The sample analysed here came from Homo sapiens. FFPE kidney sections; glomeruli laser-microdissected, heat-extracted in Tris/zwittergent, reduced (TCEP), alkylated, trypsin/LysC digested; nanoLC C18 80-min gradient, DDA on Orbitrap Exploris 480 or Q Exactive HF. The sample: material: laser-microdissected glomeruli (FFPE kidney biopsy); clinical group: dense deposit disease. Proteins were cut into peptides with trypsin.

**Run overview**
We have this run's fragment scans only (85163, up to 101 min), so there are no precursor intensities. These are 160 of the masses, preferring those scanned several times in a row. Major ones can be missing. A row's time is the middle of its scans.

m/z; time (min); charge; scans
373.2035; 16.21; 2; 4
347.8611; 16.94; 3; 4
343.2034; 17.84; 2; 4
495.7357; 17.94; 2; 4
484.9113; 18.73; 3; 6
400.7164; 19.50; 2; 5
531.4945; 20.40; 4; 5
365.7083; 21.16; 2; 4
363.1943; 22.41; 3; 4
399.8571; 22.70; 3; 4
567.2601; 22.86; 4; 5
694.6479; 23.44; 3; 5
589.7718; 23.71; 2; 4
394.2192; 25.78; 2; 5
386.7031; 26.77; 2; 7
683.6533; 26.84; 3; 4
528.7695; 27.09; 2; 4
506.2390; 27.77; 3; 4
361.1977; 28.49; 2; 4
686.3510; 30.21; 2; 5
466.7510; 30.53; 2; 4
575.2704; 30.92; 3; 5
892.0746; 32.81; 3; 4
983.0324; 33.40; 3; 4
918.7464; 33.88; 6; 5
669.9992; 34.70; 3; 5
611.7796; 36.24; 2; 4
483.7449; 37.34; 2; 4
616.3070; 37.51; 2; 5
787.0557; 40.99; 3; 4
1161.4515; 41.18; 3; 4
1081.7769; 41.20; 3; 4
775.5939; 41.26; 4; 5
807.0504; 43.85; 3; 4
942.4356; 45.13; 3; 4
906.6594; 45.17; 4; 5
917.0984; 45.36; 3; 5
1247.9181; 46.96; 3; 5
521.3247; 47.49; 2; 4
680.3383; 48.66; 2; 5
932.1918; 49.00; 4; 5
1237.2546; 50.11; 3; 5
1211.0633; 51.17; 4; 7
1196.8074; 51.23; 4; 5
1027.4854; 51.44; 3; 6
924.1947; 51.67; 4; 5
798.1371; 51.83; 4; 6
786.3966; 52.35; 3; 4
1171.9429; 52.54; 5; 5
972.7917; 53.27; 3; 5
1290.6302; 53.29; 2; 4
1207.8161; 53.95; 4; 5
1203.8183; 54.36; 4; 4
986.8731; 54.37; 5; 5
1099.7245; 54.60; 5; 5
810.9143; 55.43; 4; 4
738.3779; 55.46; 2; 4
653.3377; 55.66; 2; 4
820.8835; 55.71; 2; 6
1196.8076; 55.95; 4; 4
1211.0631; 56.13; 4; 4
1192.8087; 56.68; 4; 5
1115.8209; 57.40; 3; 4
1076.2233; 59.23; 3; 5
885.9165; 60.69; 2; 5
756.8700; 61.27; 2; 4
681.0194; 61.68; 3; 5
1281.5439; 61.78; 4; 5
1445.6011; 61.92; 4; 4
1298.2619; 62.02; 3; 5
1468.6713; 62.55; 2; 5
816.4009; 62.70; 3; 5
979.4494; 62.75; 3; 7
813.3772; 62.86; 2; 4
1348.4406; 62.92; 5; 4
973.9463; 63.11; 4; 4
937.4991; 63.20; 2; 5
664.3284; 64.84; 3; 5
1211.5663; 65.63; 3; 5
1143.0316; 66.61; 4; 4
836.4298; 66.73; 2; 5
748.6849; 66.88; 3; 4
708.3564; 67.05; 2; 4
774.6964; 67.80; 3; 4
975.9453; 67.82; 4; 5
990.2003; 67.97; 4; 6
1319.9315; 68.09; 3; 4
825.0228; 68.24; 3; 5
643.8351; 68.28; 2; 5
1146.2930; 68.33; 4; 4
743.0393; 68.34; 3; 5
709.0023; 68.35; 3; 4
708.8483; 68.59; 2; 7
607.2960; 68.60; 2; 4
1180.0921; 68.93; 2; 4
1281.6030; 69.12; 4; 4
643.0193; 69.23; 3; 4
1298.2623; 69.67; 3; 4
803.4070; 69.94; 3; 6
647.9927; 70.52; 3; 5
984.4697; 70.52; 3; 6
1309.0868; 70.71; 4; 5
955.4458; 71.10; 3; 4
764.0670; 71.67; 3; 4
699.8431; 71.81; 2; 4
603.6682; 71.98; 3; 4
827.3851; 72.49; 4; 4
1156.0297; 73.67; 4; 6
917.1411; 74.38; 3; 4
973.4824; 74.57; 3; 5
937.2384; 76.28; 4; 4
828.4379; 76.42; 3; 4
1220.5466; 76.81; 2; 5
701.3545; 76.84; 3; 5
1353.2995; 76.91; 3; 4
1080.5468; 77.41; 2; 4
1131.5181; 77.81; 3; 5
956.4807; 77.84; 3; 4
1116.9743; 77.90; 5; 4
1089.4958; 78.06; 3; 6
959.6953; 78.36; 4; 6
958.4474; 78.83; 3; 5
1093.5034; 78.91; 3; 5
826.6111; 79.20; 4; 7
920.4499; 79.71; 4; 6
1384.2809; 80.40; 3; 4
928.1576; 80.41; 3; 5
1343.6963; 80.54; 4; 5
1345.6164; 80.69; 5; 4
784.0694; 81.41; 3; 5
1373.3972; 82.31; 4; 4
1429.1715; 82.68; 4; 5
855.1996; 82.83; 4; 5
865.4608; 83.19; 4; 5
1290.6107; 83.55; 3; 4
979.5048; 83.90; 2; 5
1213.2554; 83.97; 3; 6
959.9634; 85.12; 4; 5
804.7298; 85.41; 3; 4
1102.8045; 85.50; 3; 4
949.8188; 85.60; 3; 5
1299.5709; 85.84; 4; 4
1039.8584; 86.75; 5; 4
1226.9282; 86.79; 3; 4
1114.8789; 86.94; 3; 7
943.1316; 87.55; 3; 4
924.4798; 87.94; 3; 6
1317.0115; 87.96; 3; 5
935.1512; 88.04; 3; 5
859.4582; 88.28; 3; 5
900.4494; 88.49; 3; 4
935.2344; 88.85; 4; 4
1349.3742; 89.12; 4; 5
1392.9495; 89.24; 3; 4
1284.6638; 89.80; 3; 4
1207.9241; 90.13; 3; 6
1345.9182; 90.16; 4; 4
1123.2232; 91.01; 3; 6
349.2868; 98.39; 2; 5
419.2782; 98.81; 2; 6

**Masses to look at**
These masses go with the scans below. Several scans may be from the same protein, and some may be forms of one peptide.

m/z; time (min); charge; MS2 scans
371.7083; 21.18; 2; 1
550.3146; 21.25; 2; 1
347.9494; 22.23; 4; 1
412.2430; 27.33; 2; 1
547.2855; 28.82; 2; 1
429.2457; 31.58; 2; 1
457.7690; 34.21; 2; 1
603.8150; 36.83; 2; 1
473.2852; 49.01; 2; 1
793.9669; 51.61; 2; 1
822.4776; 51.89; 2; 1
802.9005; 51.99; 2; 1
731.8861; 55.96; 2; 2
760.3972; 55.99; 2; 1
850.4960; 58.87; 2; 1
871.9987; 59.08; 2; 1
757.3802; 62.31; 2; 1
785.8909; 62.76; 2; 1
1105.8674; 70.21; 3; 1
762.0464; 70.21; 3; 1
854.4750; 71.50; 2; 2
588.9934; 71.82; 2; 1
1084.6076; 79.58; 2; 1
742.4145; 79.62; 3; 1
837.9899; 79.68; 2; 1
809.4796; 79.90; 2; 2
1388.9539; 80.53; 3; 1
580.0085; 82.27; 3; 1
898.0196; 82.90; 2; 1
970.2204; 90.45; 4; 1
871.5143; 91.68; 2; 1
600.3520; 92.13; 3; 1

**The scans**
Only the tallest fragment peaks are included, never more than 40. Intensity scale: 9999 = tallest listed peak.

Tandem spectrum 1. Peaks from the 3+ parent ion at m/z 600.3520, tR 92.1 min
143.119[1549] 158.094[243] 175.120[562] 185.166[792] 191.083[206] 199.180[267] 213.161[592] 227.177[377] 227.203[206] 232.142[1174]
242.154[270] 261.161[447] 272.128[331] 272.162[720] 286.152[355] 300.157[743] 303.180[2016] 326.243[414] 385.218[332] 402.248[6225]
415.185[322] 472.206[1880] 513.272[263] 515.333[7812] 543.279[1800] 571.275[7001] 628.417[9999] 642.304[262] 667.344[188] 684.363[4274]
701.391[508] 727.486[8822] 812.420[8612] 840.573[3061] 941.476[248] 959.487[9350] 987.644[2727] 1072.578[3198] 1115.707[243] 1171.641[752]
Putative peptide: [Carbamidomethyl]-IEDGVLQFLVLLVAGR
Confidence: fair, 75%
Next best: other [speculative, 25%]
Source protein: Collagen alpha-3(VI) chain (COL6A3, P12111), if the peptide is right
Interpreted peaks:
a1 143.12
y1-NH3 158.09
y1 175.12
internal VL-CO 185.17
internal LL-CO 199.18
internal VL 213.16
internal LL 227.18
y2 232.14
internal LQ 242.15
internal FL 261.16
internal DGV 272.13
a2 272.16
y3-NH3 286.15
b2 300.16
y3 303.18
internal LVL 326.24
y4-NH3 385.22
y4 402.25
b3 415.19
b4 472.21
y5 515.33
a5 543.28
b5 571.28
y6 628.42
b6 684.36
y7 727.49
b7 812.42
y8 840.57
b8-H2O 941.48
b8 959.49
y9 987.64
b9 1072.58
y10 1115.71
b10 1171.64

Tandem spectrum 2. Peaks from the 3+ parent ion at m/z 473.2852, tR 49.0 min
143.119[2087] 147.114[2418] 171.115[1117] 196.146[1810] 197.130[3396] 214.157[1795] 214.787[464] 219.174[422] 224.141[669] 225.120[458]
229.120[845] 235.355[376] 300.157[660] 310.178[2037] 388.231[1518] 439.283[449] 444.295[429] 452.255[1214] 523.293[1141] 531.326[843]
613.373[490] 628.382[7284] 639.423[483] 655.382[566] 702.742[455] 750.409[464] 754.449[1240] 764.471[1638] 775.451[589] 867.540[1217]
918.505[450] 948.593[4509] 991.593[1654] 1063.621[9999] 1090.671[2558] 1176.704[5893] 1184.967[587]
Putative peptide: QIIDAINK[Methyl]VVYK
Confidence: good, 85%
Next best: other [speculative, 15%]
Source protein: Collagen alpha-3(VI) chain (COL6A3, P12111)
Interpreted peaks:
y1 147.11
a2 214.16
b2-H2O 224.14
internal ID 229.12
internal IDA 300.16
y2 310.18
y7++ 439.28
b4-H2O 452.26
b5-H2O 523.29
y6 764.47
y8 948.59
b9-H2O 991.59
y9 1063.62
b10-H2O 1090.67
y10 1176.70

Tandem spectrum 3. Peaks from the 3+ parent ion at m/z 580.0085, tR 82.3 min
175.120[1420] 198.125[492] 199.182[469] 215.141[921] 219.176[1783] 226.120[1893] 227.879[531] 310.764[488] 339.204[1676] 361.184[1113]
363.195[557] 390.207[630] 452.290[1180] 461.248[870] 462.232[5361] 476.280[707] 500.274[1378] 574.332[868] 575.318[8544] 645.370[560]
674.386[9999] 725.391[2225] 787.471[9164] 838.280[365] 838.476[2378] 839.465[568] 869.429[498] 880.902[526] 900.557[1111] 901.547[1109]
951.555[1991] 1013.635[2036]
Putative peptide: ITEGVPQLLIVLTADR
Confidence: firm, 99%
Next best: -
Source protein: Collagen alpha-3(VI) chain (COL6A3, P12111)
Interpreted peaks:
y1 175.12
internal PQ-CO 198.13
b2 215.14
internal PQ 226.12
internal PQL 339.20
y3 361.18
internal PQLL 452.29
y4 462.23
b5 500.27
parent-NH3+++ 574.33
y5 575.32
y6 674.39
b7 725.39
y7 787.47
b8 838.48
y8 900.56
b9 951.56
y9 1013.64

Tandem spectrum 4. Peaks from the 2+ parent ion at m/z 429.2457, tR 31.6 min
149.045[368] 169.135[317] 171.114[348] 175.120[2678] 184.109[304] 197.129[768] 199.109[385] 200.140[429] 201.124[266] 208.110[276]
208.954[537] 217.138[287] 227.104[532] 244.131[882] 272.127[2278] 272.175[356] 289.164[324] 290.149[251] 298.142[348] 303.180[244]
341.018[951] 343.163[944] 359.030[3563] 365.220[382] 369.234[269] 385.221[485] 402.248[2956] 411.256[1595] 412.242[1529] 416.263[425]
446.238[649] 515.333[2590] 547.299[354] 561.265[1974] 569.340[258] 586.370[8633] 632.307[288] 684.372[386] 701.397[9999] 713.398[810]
Putative peptide: [Carbamidomethyl]-VDAILNR
Confidence: good, 85%
Next best: other [speculative, 15%]
Source protein: Collagen alpha-3(VI) chain (COL6A3, P12111)
Interpreted peaks:
y1 175.12
a2 244.13
b2 272.13
y2 289.16
b3 343.16
y3-NH3 385.22
y3 402.25
y4 515.33
y5 586.37
y6-NH3 684.37
y6 701.40

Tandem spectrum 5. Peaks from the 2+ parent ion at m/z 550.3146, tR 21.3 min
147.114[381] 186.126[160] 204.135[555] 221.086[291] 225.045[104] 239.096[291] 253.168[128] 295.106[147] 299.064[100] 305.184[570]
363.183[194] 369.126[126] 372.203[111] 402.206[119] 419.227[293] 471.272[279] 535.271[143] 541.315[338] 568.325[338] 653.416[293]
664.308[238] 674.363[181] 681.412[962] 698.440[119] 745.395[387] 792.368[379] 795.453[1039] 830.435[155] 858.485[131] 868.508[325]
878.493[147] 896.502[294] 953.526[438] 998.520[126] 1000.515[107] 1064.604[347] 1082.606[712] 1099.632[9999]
Putative peptide: LRGGSPLNTGK
Confidence: firm, 99%
Next best: -
Source protein: Collagen alpha-3(VI) chain (COL6A3, P12111)
Interpreted peaks:
y1 147.11
y2-H2O 186.13
y2 204.14
b2-NH3 253.17
y3 305.18
y4-NH3 402.21
y4 419.23
b5 471.27
parent-H2O++ 541.32
b6 568.33
a7 653.42
b7 681.41
b8 795.45
y9 830.44
a9 868.51
b9-H2O 878.49
b9 896.50
b10 953.53
parent 1099.63

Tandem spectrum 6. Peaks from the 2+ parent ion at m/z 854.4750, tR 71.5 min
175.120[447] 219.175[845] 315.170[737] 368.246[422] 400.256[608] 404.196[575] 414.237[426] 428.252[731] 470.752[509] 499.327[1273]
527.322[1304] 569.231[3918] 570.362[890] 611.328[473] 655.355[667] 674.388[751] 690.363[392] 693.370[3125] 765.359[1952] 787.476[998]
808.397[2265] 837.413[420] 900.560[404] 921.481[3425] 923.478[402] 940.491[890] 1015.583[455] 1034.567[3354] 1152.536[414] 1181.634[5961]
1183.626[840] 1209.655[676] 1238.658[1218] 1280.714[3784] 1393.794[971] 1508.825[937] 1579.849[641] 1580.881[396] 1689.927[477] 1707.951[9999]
Putative peptide: KADIVFLLDGSINFR
Confidence: firm, 99%
Next best: -
Source protein: Collagen alpha-3(VI) chain (COL6A3, P12111)
Interpreted peaks:
y1 175.12
b3 315.17
a4 400.26
b4 428.25
a5 499.33
b5 527.32
b6 674.39
y6 693.37
b7 787.48
y7 808.40
b8 900.56
y8 921.48
b9 1015.58
y9 1034.57
y10 1181.63
y11 1280.71
y12 1393.79
y13 1508.83
y14 1579.85
parent 1707.95

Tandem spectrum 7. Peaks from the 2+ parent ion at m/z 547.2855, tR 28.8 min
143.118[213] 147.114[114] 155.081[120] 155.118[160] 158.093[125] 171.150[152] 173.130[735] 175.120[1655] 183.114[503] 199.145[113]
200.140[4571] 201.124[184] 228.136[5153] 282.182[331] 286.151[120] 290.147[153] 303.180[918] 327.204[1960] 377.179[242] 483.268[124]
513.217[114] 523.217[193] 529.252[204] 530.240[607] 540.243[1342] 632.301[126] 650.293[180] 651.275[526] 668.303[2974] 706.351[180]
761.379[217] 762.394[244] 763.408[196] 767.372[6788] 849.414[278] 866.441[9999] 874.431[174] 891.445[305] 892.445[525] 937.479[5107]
Putative peptide: [Carbamidomethyl]-VAVVQYSDR
Confidence: good, 85%
Next best: other [speculative, 15%]
Source protein: Collagen alpha-3(VI) chain (COL6A3, P12111)
Interpreted peaks:
y1-NH3 158.09
internal VV-CO 171.15
y1 175.12
internal VV 199.15
a2 200.14
b2 228.14
y2 290.15
b3 327.20
y3 377.18
y4-NH3 523.22
y4 540.24
y5-H2O 650.29
y5-NH3 651.28
y5 668.30
y6 767.37
y7-NH3 849.41
y7 866.44
y8 937.48

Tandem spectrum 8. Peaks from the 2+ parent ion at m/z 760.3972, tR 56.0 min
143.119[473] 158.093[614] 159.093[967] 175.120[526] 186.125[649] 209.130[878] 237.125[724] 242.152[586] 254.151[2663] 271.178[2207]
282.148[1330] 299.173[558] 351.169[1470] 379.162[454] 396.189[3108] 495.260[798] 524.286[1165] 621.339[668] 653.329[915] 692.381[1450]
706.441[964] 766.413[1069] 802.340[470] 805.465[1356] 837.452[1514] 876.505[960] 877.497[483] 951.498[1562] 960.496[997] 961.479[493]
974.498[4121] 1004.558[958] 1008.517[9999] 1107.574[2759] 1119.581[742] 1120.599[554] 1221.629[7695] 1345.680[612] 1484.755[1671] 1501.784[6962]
Putative peptide: no reliable match

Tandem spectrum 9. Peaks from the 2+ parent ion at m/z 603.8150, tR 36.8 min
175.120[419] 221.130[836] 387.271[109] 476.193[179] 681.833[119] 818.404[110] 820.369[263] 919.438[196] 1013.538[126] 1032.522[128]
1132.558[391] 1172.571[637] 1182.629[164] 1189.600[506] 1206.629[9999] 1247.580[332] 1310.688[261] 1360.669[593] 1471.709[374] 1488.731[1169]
Putative peptide: not identified

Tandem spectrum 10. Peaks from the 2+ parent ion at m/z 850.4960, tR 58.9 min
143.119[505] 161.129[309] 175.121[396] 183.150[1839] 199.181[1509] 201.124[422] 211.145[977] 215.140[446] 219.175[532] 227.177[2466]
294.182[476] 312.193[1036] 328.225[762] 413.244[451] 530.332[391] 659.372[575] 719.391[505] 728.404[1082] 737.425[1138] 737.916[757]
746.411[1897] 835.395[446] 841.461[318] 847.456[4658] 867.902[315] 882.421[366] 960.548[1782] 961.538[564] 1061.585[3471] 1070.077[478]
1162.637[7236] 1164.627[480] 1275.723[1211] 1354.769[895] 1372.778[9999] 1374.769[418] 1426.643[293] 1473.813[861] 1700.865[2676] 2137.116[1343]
Putative peptide: not identified

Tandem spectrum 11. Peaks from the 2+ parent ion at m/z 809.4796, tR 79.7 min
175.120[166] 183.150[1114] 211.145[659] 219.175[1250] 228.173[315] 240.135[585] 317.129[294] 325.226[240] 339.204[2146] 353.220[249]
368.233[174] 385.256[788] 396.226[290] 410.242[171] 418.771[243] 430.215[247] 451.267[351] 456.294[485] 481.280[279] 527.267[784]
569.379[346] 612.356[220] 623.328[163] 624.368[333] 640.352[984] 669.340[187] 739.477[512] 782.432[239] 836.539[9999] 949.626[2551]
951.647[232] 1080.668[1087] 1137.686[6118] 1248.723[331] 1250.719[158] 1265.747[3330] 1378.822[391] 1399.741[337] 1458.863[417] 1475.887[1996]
Putative peptide: AAPLQGMLPGLLAPLR
Confidence: firm, 99%
Next best: -
Source protein: Collagen alpha-3(VI) chain (COL6A3, P12111)
Interpreted peaks:
y1 175.12
internal PL-CO 183.15
internal PL 211.15
b3 240.14
internal QGM 317.13
a4 325.23
internal PLQ 339.20
b4 353.22
y3-NH3 368.23
y3 385.26
internal PLQG 396.23
internal APLQ 410.24
y8++ 418.77
internal LQGM 430.22
y4 456.29
b5 481.28
internal PLQGM 527.27
y5 569.38
internal PLQGML 640.35
b7 669.34
y7 739.48
b8 782.43
y8 836.54
y9 949.63
y10 1080.67
y11 1137.69
y12-NH3 1248.72
y12 1265.75
y13 1378.82
y14-NH3 1458.86
y14 1475.89

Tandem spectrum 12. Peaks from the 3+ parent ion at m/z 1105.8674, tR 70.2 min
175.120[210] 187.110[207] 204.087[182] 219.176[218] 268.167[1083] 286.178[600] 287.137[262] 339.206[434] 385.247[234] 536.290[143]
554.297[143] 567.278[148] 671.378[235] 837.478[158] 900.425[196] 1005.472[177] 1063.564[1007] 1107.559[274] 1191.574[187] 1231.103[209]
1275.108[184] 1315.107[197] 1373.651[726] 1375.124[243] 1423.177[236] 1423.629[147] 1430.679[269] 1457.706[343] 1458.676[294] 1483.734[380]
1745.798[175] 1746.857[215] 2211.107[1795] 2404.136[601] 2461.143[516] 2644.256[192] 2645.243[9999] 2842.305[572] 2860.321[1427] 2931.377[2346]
Putative peptide: VSVVANTPSGPVEAFDFDEYQPEMLEK[Methyl]FR
Confidence: speculative, 30%
Next best: VSVVANTPSGPVEAFDFDEYQPEMLE[Methyl]KFR [speculative, 5%]; other [fair, 65%]
The peaks do not settle the modification site.
Source protein: Collagen alpha-3(VI) chain (COL6A3, P12111), if the peptide is right
Interpreted peaks for the leading candidate:
y1 175.12
b2 187.11
b3-H2O 268.17
b3 286.18
internal ANT 287.14
b4 385.25
internal PSGPVE 567.28
b7 671.38
y6 837.48
y8 1063.56
y23++ 1373.65
y24++ 1430.68
y11 1483.73
y19 2404.14
y20 2461.14
y22 2645.24
y24-H2O 2842.31
y24 2860.32
y25 2931.38

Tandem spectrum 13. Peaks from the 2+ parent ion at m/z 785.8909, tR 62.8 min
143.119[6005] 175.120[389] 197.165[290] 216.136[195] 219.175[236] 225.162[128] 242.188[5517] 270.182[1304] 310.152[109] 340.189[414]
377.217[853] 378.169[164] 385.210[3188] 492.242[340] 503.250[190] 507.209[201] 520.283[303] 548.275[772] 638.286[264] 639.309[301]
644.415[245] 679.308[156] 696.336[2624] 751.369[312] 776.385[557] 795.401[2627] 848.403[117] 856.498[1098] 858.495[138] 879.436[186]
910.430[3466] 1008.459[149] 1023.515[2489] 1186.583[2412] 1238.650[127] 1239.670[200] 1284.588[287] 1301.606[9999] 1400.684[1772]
Putative peptide: [Carbamidomethyl]-LVDYLDVGFDTTR
Confidence: fair, 75%
Next best: other [speculative, 25%]
Source protein: Collagen alpha-3(VI) chain (COL6A3, P12111), if the peptide is right
Interpreted peaks:
a1 143.12
y1 175.12
a2 242.19
b2 270.18
y3 377.22
internal VDY 378.17
b3 385.21
y4 492.24
y9-H2O++ 503.25
internal DYLD 507.21
b4 548.28
y5 639.31
y6-NH3 679.31
y6 696.34
b6 776.39
y7 795.40
y8 910.43
y9 1023.52
y10 1186.58
y11-NH3 1284.59
y11 1301.61
y12 1400.68

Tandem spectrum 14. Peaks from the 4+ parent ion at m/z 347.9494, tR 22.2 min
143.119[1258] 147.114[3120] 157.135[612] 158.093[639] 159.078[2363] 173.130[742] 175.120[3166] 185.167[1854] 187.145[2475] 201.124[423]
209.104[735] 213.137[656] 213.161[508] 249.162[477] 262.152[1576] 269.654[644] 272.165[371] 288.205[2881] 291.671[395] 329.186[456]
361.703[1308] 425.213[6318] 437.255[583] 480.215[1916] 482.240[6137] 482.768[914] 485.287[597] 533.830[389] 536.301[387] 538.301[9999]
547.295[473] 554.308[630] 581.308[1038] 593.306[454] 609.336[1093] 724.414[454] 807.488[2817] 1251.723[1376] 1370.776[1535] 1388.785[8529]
Putative peptide: HANTK[Methyl]VGLEHLR
Confidence: good, 85%
Next best: other [speculative, 15%]
Source protein: Collagen alpha-3(VI) chain (COL6A3, P12111)
Interpreted peaks:
y1-NH3 158.09
y1 175.12
b2 209.10
y3++ 213.14
y2 288.21
b7++ 361.70
b9++ 482.77
y9++ 533.83
y4-H2O 536.30
y4 554.31
y6 724.41
y11 1251.72
parent 1388.79

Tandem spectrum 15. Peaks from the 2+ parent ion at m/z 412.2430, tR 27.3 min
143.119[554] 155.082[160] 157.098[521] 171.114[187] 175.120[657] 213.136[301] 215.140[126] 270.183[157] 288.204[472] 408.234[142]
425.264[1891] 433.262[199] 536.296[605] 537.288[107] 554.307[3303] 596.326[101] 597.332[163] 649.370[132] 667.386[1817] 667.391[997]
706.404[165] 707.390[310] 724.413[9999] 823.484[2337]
Against scan 14, the neutral mass is about 565.30 Da lighter. The peaks in common include that scan's y1, y2, y4 and y6.
Putative peptide: VGLEHLR
Confidence: firm, 99%
Next best: -
Source protein: Collagen alpha-3(VI) chain (COL6A3, P12111)
Interpreted peaks:
internal GL-CO 143.12
b2 157.10
internal GL 171.11
y1 175.12
b3 270.18
y2 288.20
y3-NH3 408.23
y3 425.26
y4-H2O 536.30
y4 554.31
b6 649.37
y5 667.39
y6-H2O 706.40
y6-NH3 707.39
y6 724.41
parent 823.48

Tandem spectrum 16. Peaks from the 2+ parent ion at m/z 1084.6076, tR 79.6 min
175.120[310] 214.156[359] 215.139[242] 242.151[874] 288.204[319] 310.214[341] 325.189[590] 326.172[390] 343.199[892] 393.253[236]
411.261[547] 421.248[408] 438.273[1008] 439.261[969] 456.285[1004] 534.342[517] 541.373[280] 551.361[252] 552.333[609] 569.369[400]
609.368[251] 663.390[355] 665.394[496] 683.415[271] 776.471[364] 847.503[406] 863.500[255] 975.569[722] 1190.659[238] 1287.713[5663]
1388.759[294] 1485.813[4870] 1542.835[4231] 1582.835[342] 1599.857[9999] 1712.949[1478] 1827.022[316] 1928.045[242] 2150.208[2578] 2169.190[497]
Putative peptide: QLTLLGGPTPNTGAALEFVLR
Confidence: firm, 99%
Next best: -
Source protein: Collagen alpha-3(VI) chain (COL6A3, P12111)
Interpreted peaks:
y1 175.12
a2 214.16
internal LT 215.14
b2 242.15
y2 288.20
b3-H2O 325.19
b3-NH3 326.17
b3 343.20
b4-H2O 438.27
b4-NH3 439.26
b4 456.29
y4 534.34
a5 541.37
b5-H2O 551.36
b5 569.37
b6-NH3 609.37
y5 663.39
b7 683.42
y6 776.47
y7 847.50
b9-H2O 863.50
y9 975.57
y11 1190.66
y12 1287.71
y13 1388.76
y14 1485.81
y15 1542.84
y16-NH3 1582.84
y16 1599.86
y17 1712.95

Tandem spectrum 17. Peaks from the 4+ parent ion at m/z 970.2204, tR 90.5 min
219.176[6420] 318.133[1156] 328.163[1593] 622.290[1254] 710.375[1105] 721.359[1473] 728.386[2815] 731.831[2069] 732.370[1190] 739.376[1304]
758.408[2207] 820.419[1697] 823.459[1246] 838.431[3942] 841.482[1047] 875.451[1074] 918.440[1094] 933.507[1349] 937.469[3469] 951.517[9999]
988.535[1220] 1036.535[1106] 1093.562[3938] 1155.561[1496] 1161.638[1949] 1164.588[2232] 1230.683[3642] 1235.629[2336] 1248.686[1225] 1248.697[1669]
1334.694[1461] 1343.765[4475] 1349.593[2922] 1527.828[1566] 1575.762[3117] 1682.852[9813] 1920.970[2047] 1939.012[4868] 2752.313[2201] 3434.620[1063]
Putative peptide: no confident match

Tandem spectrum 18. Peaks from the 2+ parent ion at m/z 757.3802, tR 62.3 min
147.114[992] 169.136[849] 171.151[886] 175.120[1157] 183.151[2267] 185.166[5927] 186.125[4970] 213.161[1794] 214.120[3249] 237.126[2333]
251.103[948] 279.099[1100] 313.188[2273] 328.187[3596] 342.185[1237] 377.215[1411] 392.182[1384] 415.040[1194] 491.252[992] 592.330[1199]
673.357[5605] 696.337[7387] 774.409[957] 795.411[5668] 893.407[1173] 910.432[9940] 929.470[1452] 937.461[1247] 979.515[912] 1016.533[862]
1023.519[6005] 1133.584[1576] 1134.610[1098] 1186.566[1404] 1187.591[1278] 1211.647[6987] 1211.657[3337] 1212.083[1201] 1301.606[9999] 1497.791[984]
Putative peptide: LVDYLDVGFDTTR
Confidence: firm, 99%
Next best: -
Source protein: Collagen alpha-3(VI) chain (COL6A3, P12111)
Interpreted peaks:
y1 175.12
a2 185.17
b2 213.16
internal DY-CO 251.10
internal DY 279.10
b3 328.19
y3 377.22
internal DYL 392.18
b4 491.25
y6 696.34
y7 795.41
y8-NH3 893.41
y8 910.43
y9 1023.52
y10 1186.57
y11 1301.61

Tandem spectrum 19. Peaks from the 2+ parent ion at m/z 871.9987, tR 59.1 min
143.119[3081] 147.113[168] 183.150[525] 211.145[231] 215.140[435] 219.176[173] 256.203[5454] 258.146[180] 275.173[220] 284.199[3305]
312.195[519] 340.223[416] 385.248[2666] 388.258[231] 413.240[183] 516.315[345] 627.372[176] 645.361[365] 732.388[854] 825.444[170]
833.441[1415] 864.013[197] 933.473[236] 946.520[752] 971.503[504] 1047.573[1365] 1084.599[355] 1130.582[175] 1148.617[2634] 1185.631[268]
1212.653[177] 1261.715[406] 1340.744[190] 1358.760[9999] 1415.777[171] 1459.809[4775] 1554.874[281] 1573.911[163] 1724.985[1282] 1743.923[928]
Putative peptide: [Carbamidomethyl]-LLTPITTLTSEQIQK
Confidence: fair, 70%
Next best: other [speculative, 30%]
Source protein: Collagen alpha-3(VI) chain (COL6A3, P12111), if the peptide is right
Interpreted peaks:
a1 143.12
y1 147.11
internal PI-CO 183.15
internal PI 211.15
internal LT 215.14
a2 256.20
y2-NH3 258.15
y2 275.17
b2 284.20
internal LTP 312.20
b3 385.25
y3 388.26
internal TPIT 413.24
y4 516.32
internal PITTLT 627.37
y5 645.36
y6 732.39
y7 833.44
y8 946.52
y9 1047.57
y10 1148.62
y11 1261.72
y12-H2O 1340.74
y12 1358.76
y13 1459.81
y14-H2O 1554.87

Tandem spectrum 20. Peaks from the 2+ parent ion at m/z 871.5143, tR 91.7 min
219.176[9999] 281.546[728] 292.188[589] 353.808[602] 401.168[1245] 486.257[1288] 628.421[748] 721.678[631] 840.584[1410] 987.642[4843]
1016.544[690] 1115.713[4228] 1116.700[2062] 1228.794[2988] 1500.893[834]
Putative peptide: IEDGVLQFLVLLVAGR
Confidence: good, 90%
Next best: -
Source protein: Collagen alpha-3(VI) chain (COL6A3, P12111)
Interpreted peaks:
internal EDGV 401.17
y6 628.42
y9 987.64
y10 1115.71
y11 1228.79

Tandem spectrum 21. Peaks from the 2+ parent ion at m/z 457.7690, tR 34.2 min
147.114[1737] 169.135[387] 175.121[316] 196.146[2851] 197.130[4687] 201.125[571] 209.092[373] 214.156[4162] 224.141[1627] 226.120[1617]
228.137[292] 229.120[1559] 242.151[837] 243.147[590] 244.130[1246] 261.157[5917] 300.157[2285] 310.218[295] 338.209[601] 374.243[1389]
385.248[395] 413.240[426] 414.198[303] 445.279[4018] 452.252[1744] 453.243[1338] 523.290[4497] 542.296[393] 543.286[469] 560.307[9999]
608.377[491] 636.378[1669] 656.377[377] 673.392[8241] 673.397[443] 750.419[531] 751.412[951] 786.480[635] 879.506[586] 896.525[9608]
Relative to scan 2, the neutral mass is about 503.31 Da lighter. Shared peaks include scan 2's y1. Moved by the same mass: that scan's y6 to 261.16 (y2 here), y8 to 445.28 (y4 here), y9 to 560.31 (y5 here), y10 to 673.39 (y6 here).
Putative peptide: QIIDAINK
Confidence: firm, 99%
Next best: -
Source protein: Collagen alpha-3(VI) chain (COL6A3, P12111)
Interpreted peaks:
y1 147.11
internal ID-CO 201.13
a2 214.16
b2-H2O 224.14
internal IN 228.14
internal ID 229.12
b2 242.15
y2-H2O 243.15
y2-NH3 244.13
y2 261.16
internal IDA 300.16
b3-NH3 338.21
y3 374.24
internal IIDA 413.24
internal DAIN 414.20
y4 445.28
b4-H2O 452.25
b5-H2O 523.29
y5-H2O 542.30
y5-NH3 543.29
y5 560.31
b6-H2O 636.38
y6 673.39
b7-H2O 750.42
y7 786.48

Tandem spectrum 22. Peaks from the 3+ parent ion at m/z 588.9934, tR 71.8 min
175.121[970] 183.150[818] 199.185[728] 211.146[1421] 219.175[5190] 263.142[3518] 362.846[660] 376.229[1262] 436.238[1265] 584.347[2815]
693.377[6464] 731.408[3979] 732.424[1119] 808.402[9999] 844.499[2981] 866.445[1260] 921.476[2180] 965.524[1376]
Putative peptide: [Carbamidomethyl]-KADIVFLLDGSINFR
Confidence: tentative, 50%
Next best: K[Carbamidomethyl]ADIVFLLDGSINFR [speculative, 15%]; other [speculative, 35%]
The peaks do not settle the modification site.
Source protein: Collagen alpha-3(VI) chain (COL6A3, P12111), if the peptide is right
Interpreted peaks for the leading candidate:
y1 175.12
y3 436.24
b5 584.35
y6 693.38
b6 731.41
y7 808.40
b7 844.50
y8 921.48

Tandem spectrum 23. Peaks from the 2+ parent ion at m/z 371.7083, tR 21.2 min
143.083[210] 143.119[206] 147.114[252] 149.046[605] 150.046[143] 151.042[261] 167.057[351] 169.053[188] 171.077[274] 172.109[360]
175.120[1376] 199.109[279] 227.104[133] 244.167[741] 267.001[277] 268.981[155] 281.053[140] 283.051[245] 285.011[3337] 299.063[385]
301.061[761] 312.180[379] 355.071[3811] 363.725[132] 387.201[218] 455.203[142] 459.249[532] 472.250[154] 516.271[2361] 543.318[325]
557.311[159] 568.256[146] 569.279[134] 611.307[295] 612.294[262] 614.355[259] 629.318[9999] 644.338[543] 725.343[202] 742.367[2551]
Putative peptide: [Carbamidomethyl]-AAEGIPK
Confidence: tentative, 40%
Next best: other [tentative, 60%]
Source protein: Collagen alpha-3(VI) chain (COL6A3, P12111), if the peptide is right
Interpreted peaks:
y1 147.11
a2 172.11
y2 244.17
y5 543.32
y6 614.36

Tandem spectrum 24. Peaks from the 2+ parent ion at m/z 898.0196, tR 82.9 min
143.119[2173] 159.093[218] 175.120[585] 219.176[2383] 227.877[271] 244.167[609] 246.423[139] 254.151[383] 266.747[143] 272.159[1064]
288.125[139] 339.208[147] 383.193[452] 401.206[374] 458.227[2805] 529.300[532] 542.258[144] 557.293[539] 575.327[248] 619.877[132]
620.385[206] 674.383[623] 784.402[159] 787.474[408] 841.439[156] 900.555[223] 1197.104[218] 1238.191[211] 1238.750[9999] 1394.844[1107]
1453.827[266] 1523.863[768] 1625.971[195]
Relative to scan 3, this peptide measures about 57.02 Da heavier. Shared peaks include that scan's y1, y6, y7 and y8. Shifted by that mass: that scan's b2 to 272.16, b5 to 557.29.
Putative peptide: [Carbamidomethyl]-ITEGVPQLLIVLTADR
Confidence: fair, 70%
Next best: other [speculative, 30%]
Source protein: Collagen alpha-3(VI) chain (COL6A3, P12111), if the peptide is right
Interpreted peaks:
a1 143.12
y1 175.12
a2 244.17
b2-H2O 254.15
b2 272.16
b3-H2O 383.19
b3 401.21
b4 458.23
a5 529.30
b5 557.29
y11++ 619.88
y6 674.38
y7 787.47
y8 900.56
y11 1238.75
y13 1394.84
y14 1523.86

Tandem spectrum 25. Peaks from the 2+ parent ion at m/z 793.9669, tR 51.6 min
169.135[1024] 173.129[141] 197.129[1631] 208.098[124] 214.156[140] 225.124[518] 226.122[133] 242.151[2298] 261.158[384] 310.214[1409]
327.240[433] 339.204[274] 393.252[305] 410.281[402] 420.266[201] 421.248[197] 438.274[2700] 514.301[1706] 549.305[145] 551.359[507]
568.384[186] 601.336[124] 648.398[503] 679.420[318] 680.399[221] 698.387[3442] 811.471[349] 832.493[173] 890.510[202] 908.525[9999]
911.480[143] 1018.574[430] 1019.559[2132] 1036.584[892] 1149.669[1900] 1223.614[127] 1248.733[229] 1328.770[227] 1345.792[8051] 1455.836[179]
Putative peptide: LQPVLQPLPSPGVGGK
Confidence: firm, 99%
Next best: -
Source protein: Collagen alpha-3(VI) chain (COL6A3, P12111)
Interpreted peaks:
internal PV-CO 169.14
internal PV 197.13
a2 214.16
b2-NH3 225.12
internal QP 226.12
b2 242.15
y3 261.16
internal PVL 310.21
b3 339.20
a4 410.28
b4-H2O 420.27
b4-NH3 421.25
b4 438.27
y6 514.30
internal PLPSPG 549.31
b5 551.36
y7 601.34
b6 679.42
y8 698.39
y9 811.47
y10-H2O 890.51
y10 908.53
y11-H2O 1018.57
y11-NH3 1019.56
y11 1036.58
y12 1149.67
y13 1248.73
y14-NH3 1328.77
y14 1345.79
y15-H2O 1455.84

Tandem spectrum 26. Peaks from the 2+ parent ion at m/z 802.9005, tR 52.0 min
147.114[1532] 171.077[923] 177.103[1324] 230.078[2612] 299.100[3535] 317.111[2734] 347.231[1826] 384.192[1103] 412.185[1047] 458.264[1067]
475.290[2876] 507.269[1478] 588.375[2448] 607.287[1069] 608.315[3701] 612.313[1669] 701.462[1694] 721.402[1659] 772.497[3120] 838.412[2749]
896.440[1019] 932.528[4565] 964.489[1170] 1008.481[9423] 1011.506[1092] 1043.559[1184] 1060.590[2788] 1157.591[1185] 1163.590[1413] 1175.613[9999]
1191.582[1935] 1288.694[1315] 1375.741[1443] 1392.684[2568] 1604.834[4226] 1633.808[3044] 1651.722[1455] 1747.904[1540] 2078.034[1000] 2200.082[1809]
Putative peptide: [Carbamidomethyl]-GDSIDQC[Carbamidomethyl]ALIQSIK
Confidence: fair, 70%
Next best: other [speculative, 30%]
Source protein: Collagen alpha-3(VI) chain (COL6A3, P12111), if the peptide is right
Interpreted peaks:
y1 147.11
b2 230.08
b3-H2O 299.10
b3 317.11
y3 347.23
b4-H2O 412.19
y4-NH3 458.26
y4 475.29
y5 588.38
y6 701.46
y7 772.50
y8 932.53
y9-NH3 1043.56
y9 1060.59
y10 1175.61
y11 1288.69
y12 1375.74

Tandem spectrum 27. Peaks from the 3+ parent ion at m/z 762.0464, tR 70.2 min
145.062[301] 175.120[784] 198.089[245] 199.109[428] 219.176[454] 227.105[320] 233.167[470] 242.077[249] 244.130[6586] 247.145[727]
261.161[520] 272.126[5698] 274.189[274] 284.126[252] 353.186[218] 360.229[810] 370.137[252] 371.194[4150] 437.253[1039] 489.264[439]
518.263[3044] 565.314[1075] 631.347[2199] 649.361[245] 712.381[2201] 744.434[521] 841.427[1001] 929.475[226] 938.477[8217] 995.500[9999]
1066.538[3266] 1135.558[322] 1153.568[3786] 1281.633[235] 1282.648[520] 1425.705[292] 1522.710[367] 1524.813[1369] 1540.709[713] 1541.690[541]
Putative peptide: [Carbamidomethyl]-DVVFLIDGSQSAGPEFQYVR
Confidence: fair, 70%
Next best: other [speculative, 30%]
Source protein: Collagen alpha-3(VI) chain (COL6A3, P12111), if the peptide is right
Interpreted peaks:
a1 145.06
y1 175.12
internal PE-CO 199.11
internal PE 227.11
internal FL-CO 233.17
a2 244.13
internal VF 247.15
internal FL 261.16
b2 272.13
y2 274.19
internal GPE 284.13
b3-H2O 353.19
internal VFL 360.23
b3 371.19
y3 437.25
b4 518.26
y4 565.31
b5 631.35
y5 712.38
b6 744.43
y6 841.43
y7 938.48
y8 995.50
y9 1066.54
y10-H2O 1135.56
y10 1153.57
y11 1281.63
b14-H2O 1425.71
y14-H2O 1522.71
y14 1540.71

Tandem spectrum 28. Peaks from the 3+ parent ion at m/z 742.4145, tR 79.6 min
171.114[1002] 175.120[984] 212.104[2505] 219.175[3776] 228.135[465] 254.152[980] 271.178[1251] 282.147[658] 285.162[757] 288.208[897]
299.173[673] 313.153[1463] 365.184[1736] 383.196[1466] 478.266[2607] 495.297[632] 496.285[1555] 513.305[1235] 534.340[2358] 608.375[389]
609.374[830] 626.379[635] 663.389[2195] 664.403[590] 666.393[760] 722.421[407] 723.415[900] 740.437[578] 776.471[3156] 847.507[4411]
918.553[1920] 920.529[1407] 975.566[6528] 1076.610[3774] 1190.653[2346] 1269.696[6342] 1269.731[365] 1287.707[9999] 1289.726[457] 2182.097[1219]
Putative peptide: [Carbamidomethyl]-QLTLLGGPTPNTGAALEFVLR
Confidence: tentative, 40%
Next best: other [tentative, 60%]
Source protein: Collagen alpha-3(VI) chain (COL6A3, P12111), if the peptide is right
Interpreted peaks:
internal LG 171.11
y1 175.12
internal PN 212.10
internal LGG 228.14
a2 271.18
b2-NH3 282.15
y2 288.21
b2 299.17
internal TPN 313.15
b3-NH3 383.20
b4-H2O 495.30
b4-NH3 496.29
b4 513.31
y4 534.34
b5-H2O 608.38
b5 626.38
y5 663.39
b6-NH3 666.39
b7-H2O 722.42
b7-NH3 723.42
b7 740.44
y6 776.47
y7 847.51
y8 918.55
b9-H2O 920.53
y9 975.57
y10 1076.61
y11 1190.65
y12-H2O 1269.70
y12 1287.71

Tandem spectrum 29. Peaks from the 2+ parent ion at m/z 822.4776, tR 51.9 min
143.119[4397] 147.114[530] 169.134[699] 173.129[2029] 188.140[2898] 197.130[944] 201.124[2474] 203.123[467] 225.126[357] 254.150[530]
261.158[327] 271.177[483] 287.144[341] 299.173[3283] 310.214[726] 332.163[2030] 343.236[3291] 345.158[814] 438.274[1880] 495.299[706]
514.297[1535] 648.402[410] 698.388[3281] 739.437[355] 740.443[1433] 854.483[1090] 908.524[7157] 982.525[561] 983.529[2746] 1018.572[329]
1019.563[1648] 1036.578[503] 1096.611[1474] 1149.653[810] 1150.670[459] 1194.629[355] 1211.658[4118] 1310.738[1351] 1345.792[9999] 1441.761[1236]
Relative to scan 25, this peptide measures about 57.02 Da heavier. The peaks in common include that scan's y3, y6, y8, y10, y11 and y14. Moved by the same mass: that scan's b2 to 299.17, b4 to 495.30.
Putative peptide: [Carbamidomethyl]-LQPVLQPLPSPGVGGK
Confidence: fair, 70%
Next best: other [speculative, 30%]
Source protein: Collagen alpha-3(VI) chain (COL6A3, P12111), if the peptide is right
Interpreted peaks:
a1 143.12
y1 147.11
internal PV-CO 169.13
internal PV 197.13
internal PGV 254.15
y3 261.16
a2 271.18
b2 299.17
internal PVL 310.21
internal QPVL 438.27
b4 495.30
y6 514.30
y8 698.39
y10 908.52
y11-H2O 1018.57
y11-NH3 1019.56
y11 1036.58
y14 1345.79

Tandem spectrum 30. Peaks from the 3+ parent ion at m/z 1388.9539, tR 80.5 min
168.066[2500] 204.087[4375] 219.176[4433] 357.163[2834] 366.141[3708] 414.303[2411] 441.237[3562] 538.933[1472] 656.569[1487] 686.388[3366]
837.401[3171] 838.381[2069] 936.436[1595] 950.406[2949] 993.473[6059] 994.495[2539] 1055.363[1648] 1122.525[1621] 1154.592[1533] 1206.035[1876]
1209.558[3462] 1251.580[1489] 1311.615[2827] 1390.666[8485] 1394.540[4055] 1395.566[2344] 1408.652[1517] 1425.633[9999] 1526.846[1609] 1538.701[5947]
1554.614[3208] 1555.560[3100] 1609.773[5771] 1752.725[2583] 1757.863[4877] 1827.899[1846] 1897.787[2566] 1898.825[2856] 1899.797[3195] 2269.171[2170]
Putative peptide: no peptide assigned

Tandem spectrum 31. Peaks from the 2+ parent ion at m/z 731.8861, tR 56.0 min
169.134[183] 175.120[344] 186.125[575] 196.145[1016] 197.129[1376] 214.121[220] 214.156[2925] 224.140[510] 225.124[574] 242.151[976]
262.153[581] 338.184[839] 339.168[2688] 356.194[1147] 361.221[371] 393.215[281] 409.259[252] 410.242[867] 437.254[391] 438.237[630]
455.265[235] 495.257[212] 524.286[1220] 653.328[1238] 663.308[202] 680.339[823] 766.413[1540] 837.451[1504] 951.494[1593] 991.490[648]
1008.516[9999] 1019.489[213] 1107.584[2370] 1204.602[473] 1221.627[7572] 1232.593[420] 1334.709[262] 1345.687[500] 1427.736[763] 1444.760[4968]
Putative peptide: QINVGNALEYVSR
Confidence: firm, 99%
Next best: -
Source protein: Collagen alpha-3(VI) chain (COL6A3, P12111)
Interpreted peaks:
y1 175.12
internal NV-CO 186.13
internal NV 214.12
a2 214.16
b2-H2O 224.14
b2-NH3 225.12
b2 242.15
y2 262.15
b3-H2O 338.18
b3-NH3 339.17
b3 356.19
y3 361.22
b4-H2O 437.25
b4-NH3 438.24
b4 455.27
b5-NH3 495.26
y4 524.29
y5 653.33
b7-NH3 680.34
y6 766.41
y7 837.45
y8 951.49
y9-NH3 991.49
y9 1008.52
y10 1107.58
y11-NH3 1204.60
y11 1221.63
y12 1334.71

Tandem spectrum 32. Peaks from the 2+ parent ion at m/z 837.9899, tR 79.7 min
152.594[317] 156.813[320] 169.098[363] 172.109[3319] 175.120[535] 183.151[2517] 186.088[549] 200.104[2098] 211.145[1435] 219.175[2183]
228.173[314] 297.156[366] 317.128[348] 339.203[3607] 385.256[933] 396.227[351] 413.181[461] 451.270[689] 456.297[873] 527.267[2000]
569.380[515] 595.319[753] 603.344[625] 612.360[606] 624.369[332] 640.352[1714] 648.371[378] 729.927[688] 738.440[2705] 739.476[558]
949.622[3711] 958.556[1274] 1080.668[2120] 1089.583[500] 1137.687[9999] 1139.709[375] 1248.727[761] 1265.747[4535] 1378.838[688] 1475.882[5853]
Compared with scan 11, the neutral mass is about 57.02 Da heavier. Shared peaks include scan 11's y5, y7, y9, y10, y11, y12, y13 and y14. Moved by the same mass: scan 11's b3 to 297.16.
Putative peptide: [Carbamidomethyl]-AAPLQGMLPGLLAPLR
Confidence: fair, 65%
Next best: other [speculative, 35%]
Source protein: Collagen alpha-3(VI) chain (COL6A3, P12111), if the peptide is right
Interpreted peaks:
internal AP 169.10
a2 172.11
y1 175.12
internal PL-CO 183.15
internal QG 186.09
b2 200.10
internal PL 211.15
b3 297.16
internal QGM 317.13
internal PLQ 339.20
y3 385.26
internal PLQG 396.23
y4 456.30
internal PLQGM 527.27
y5 569.38
b6 595.32
internal PLQGML 640.35
y14-NH3++ 729.93
y14++ 738.44
y7 739.48
y9 949.62
y10 1080.67
b11-NH3 1089.58
y11 1137.69
y12-NH3 1248.73
y12 1265.75
y13 1378.84
y14 1475.88

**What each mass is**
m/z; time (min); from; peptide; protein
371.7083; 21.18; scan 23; [Carbamidomethyl]-AAEGIPK (only a guess); COL6A3, if the peptide is right
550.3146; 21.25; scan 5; LRGGSPLNTGK; COL6A3
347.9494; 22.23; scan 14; HANTK[Methyl]VGLEHLR; COL6A3
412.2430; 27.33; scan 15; VGLEHLR; COL6A3
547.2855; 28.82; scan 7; [Carbamidomethyl]-VAVVQYSDR; COL6A3
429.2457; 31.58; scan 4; [Carbamidomethyl]-VDAILNR; COL6A3
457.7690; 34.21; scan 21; QIIDAINK; COL6A3
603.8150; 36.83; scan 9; unknown; -
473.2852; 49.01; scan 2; QIIDAINK[Methyl]VVYK; COL6A3
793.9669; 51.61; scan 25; LQPVLQPLPSPGVGGK; COL6A3
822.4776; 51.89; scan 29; [Carbamidomethyl]-LQPVLQPLPSPGVGGK (uncertain); COL6A3, if the peptide is right
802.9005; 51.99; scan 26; [Carbamidomethyl]-GDSIDQC[Carbamidomethyl]ALIQSIK (uncertain); COL6A3, if the peptide is right
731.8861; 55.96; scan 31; QINVGNALEYVSR; COL6A3
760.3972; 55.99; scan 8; unknown; -
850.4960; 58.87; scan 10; unknown; -
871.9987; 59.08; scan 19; [Carbamidomethyl]-LLTPITTLTSEQIQK (uncertain); COL6A3, if the peptide is right
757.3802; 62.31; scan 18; LVDYLDVGFDTTR; COL6A3
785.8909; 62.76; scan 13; [Carbamidomethyl]-LVDYLDVGFDTTR (uncertain); COL6A3, if the peptide is right
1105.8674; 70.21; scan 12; VSVVANTPSGPVEAFDFDEYQPEMLEK[Methyl]FR (only a guess); COL6A3, if the peptide is right
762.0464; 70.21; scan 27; [Carbamidomethyl]-DVVFLIDGSQSAGPEFQYVR (uncertain); COL6A3, if the peptide is right
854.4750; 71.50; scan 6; KADIVFLLDGSINFR; COL6A3
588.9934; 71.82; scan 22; [Carbamidomethyl]-KADIVFLLDGSINFR (only a guess); COL6A3, if the peptide is right
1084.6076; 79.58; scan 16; QLTLLGGPTPNTGAALEFVLR; COL6A3
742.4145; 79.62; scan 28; [Carbamidomethyl]-QLTLLGGPTPNTGAALEFVLR (only a guess); COL6A3, if the peptide is right
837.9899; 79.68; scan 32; [Carbamidomethyl]-AAPLQGMLPGLLAPLR (uncertain); COL6A3, if the peptide is right
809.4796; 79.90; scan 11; AAPLQGMLPGLLAPLR; COL6A3
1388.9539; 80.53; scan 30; unknown; -
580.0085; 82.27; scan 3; ITEGVPQLLIVLTADR; COL6A3
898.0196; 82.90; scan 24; [Carbamidomethyl]-ITEGVPQLLIVLTADR (uncertain); COL6A3, if the peptide is right
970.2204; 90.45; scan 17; unknown; -
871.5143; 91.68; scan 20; IEDGVLQFLVLLVAGR; COL6A3
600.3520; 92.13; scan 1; [Carbamidomethyl]-IEDGVLQFLVLLVAGR (uncertain); COL6A3, if the peptide is right

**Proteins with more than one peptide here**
- Scans 2, 3, 4, 5, 6, 7, 11, 14, 15, 16, 18, 20, 21, 25 and 31: 15 peptides of Collagen alpha-3(VI) chain (COL6A3, P12111). These scans cover residues 610-625, 936-951, 1067-1075, 1097-1117, 1128-1143, 1216-1231, 1258-1270, 1309-1321, 1508-1518, 1637-1651, 1701-1712, 1716-1727 and 1862-1868 of its 3177 residues. Scans 1, 12, 13, 19, 22, 23, 24, 26, 27, 28, 29 and 32 may belong here too.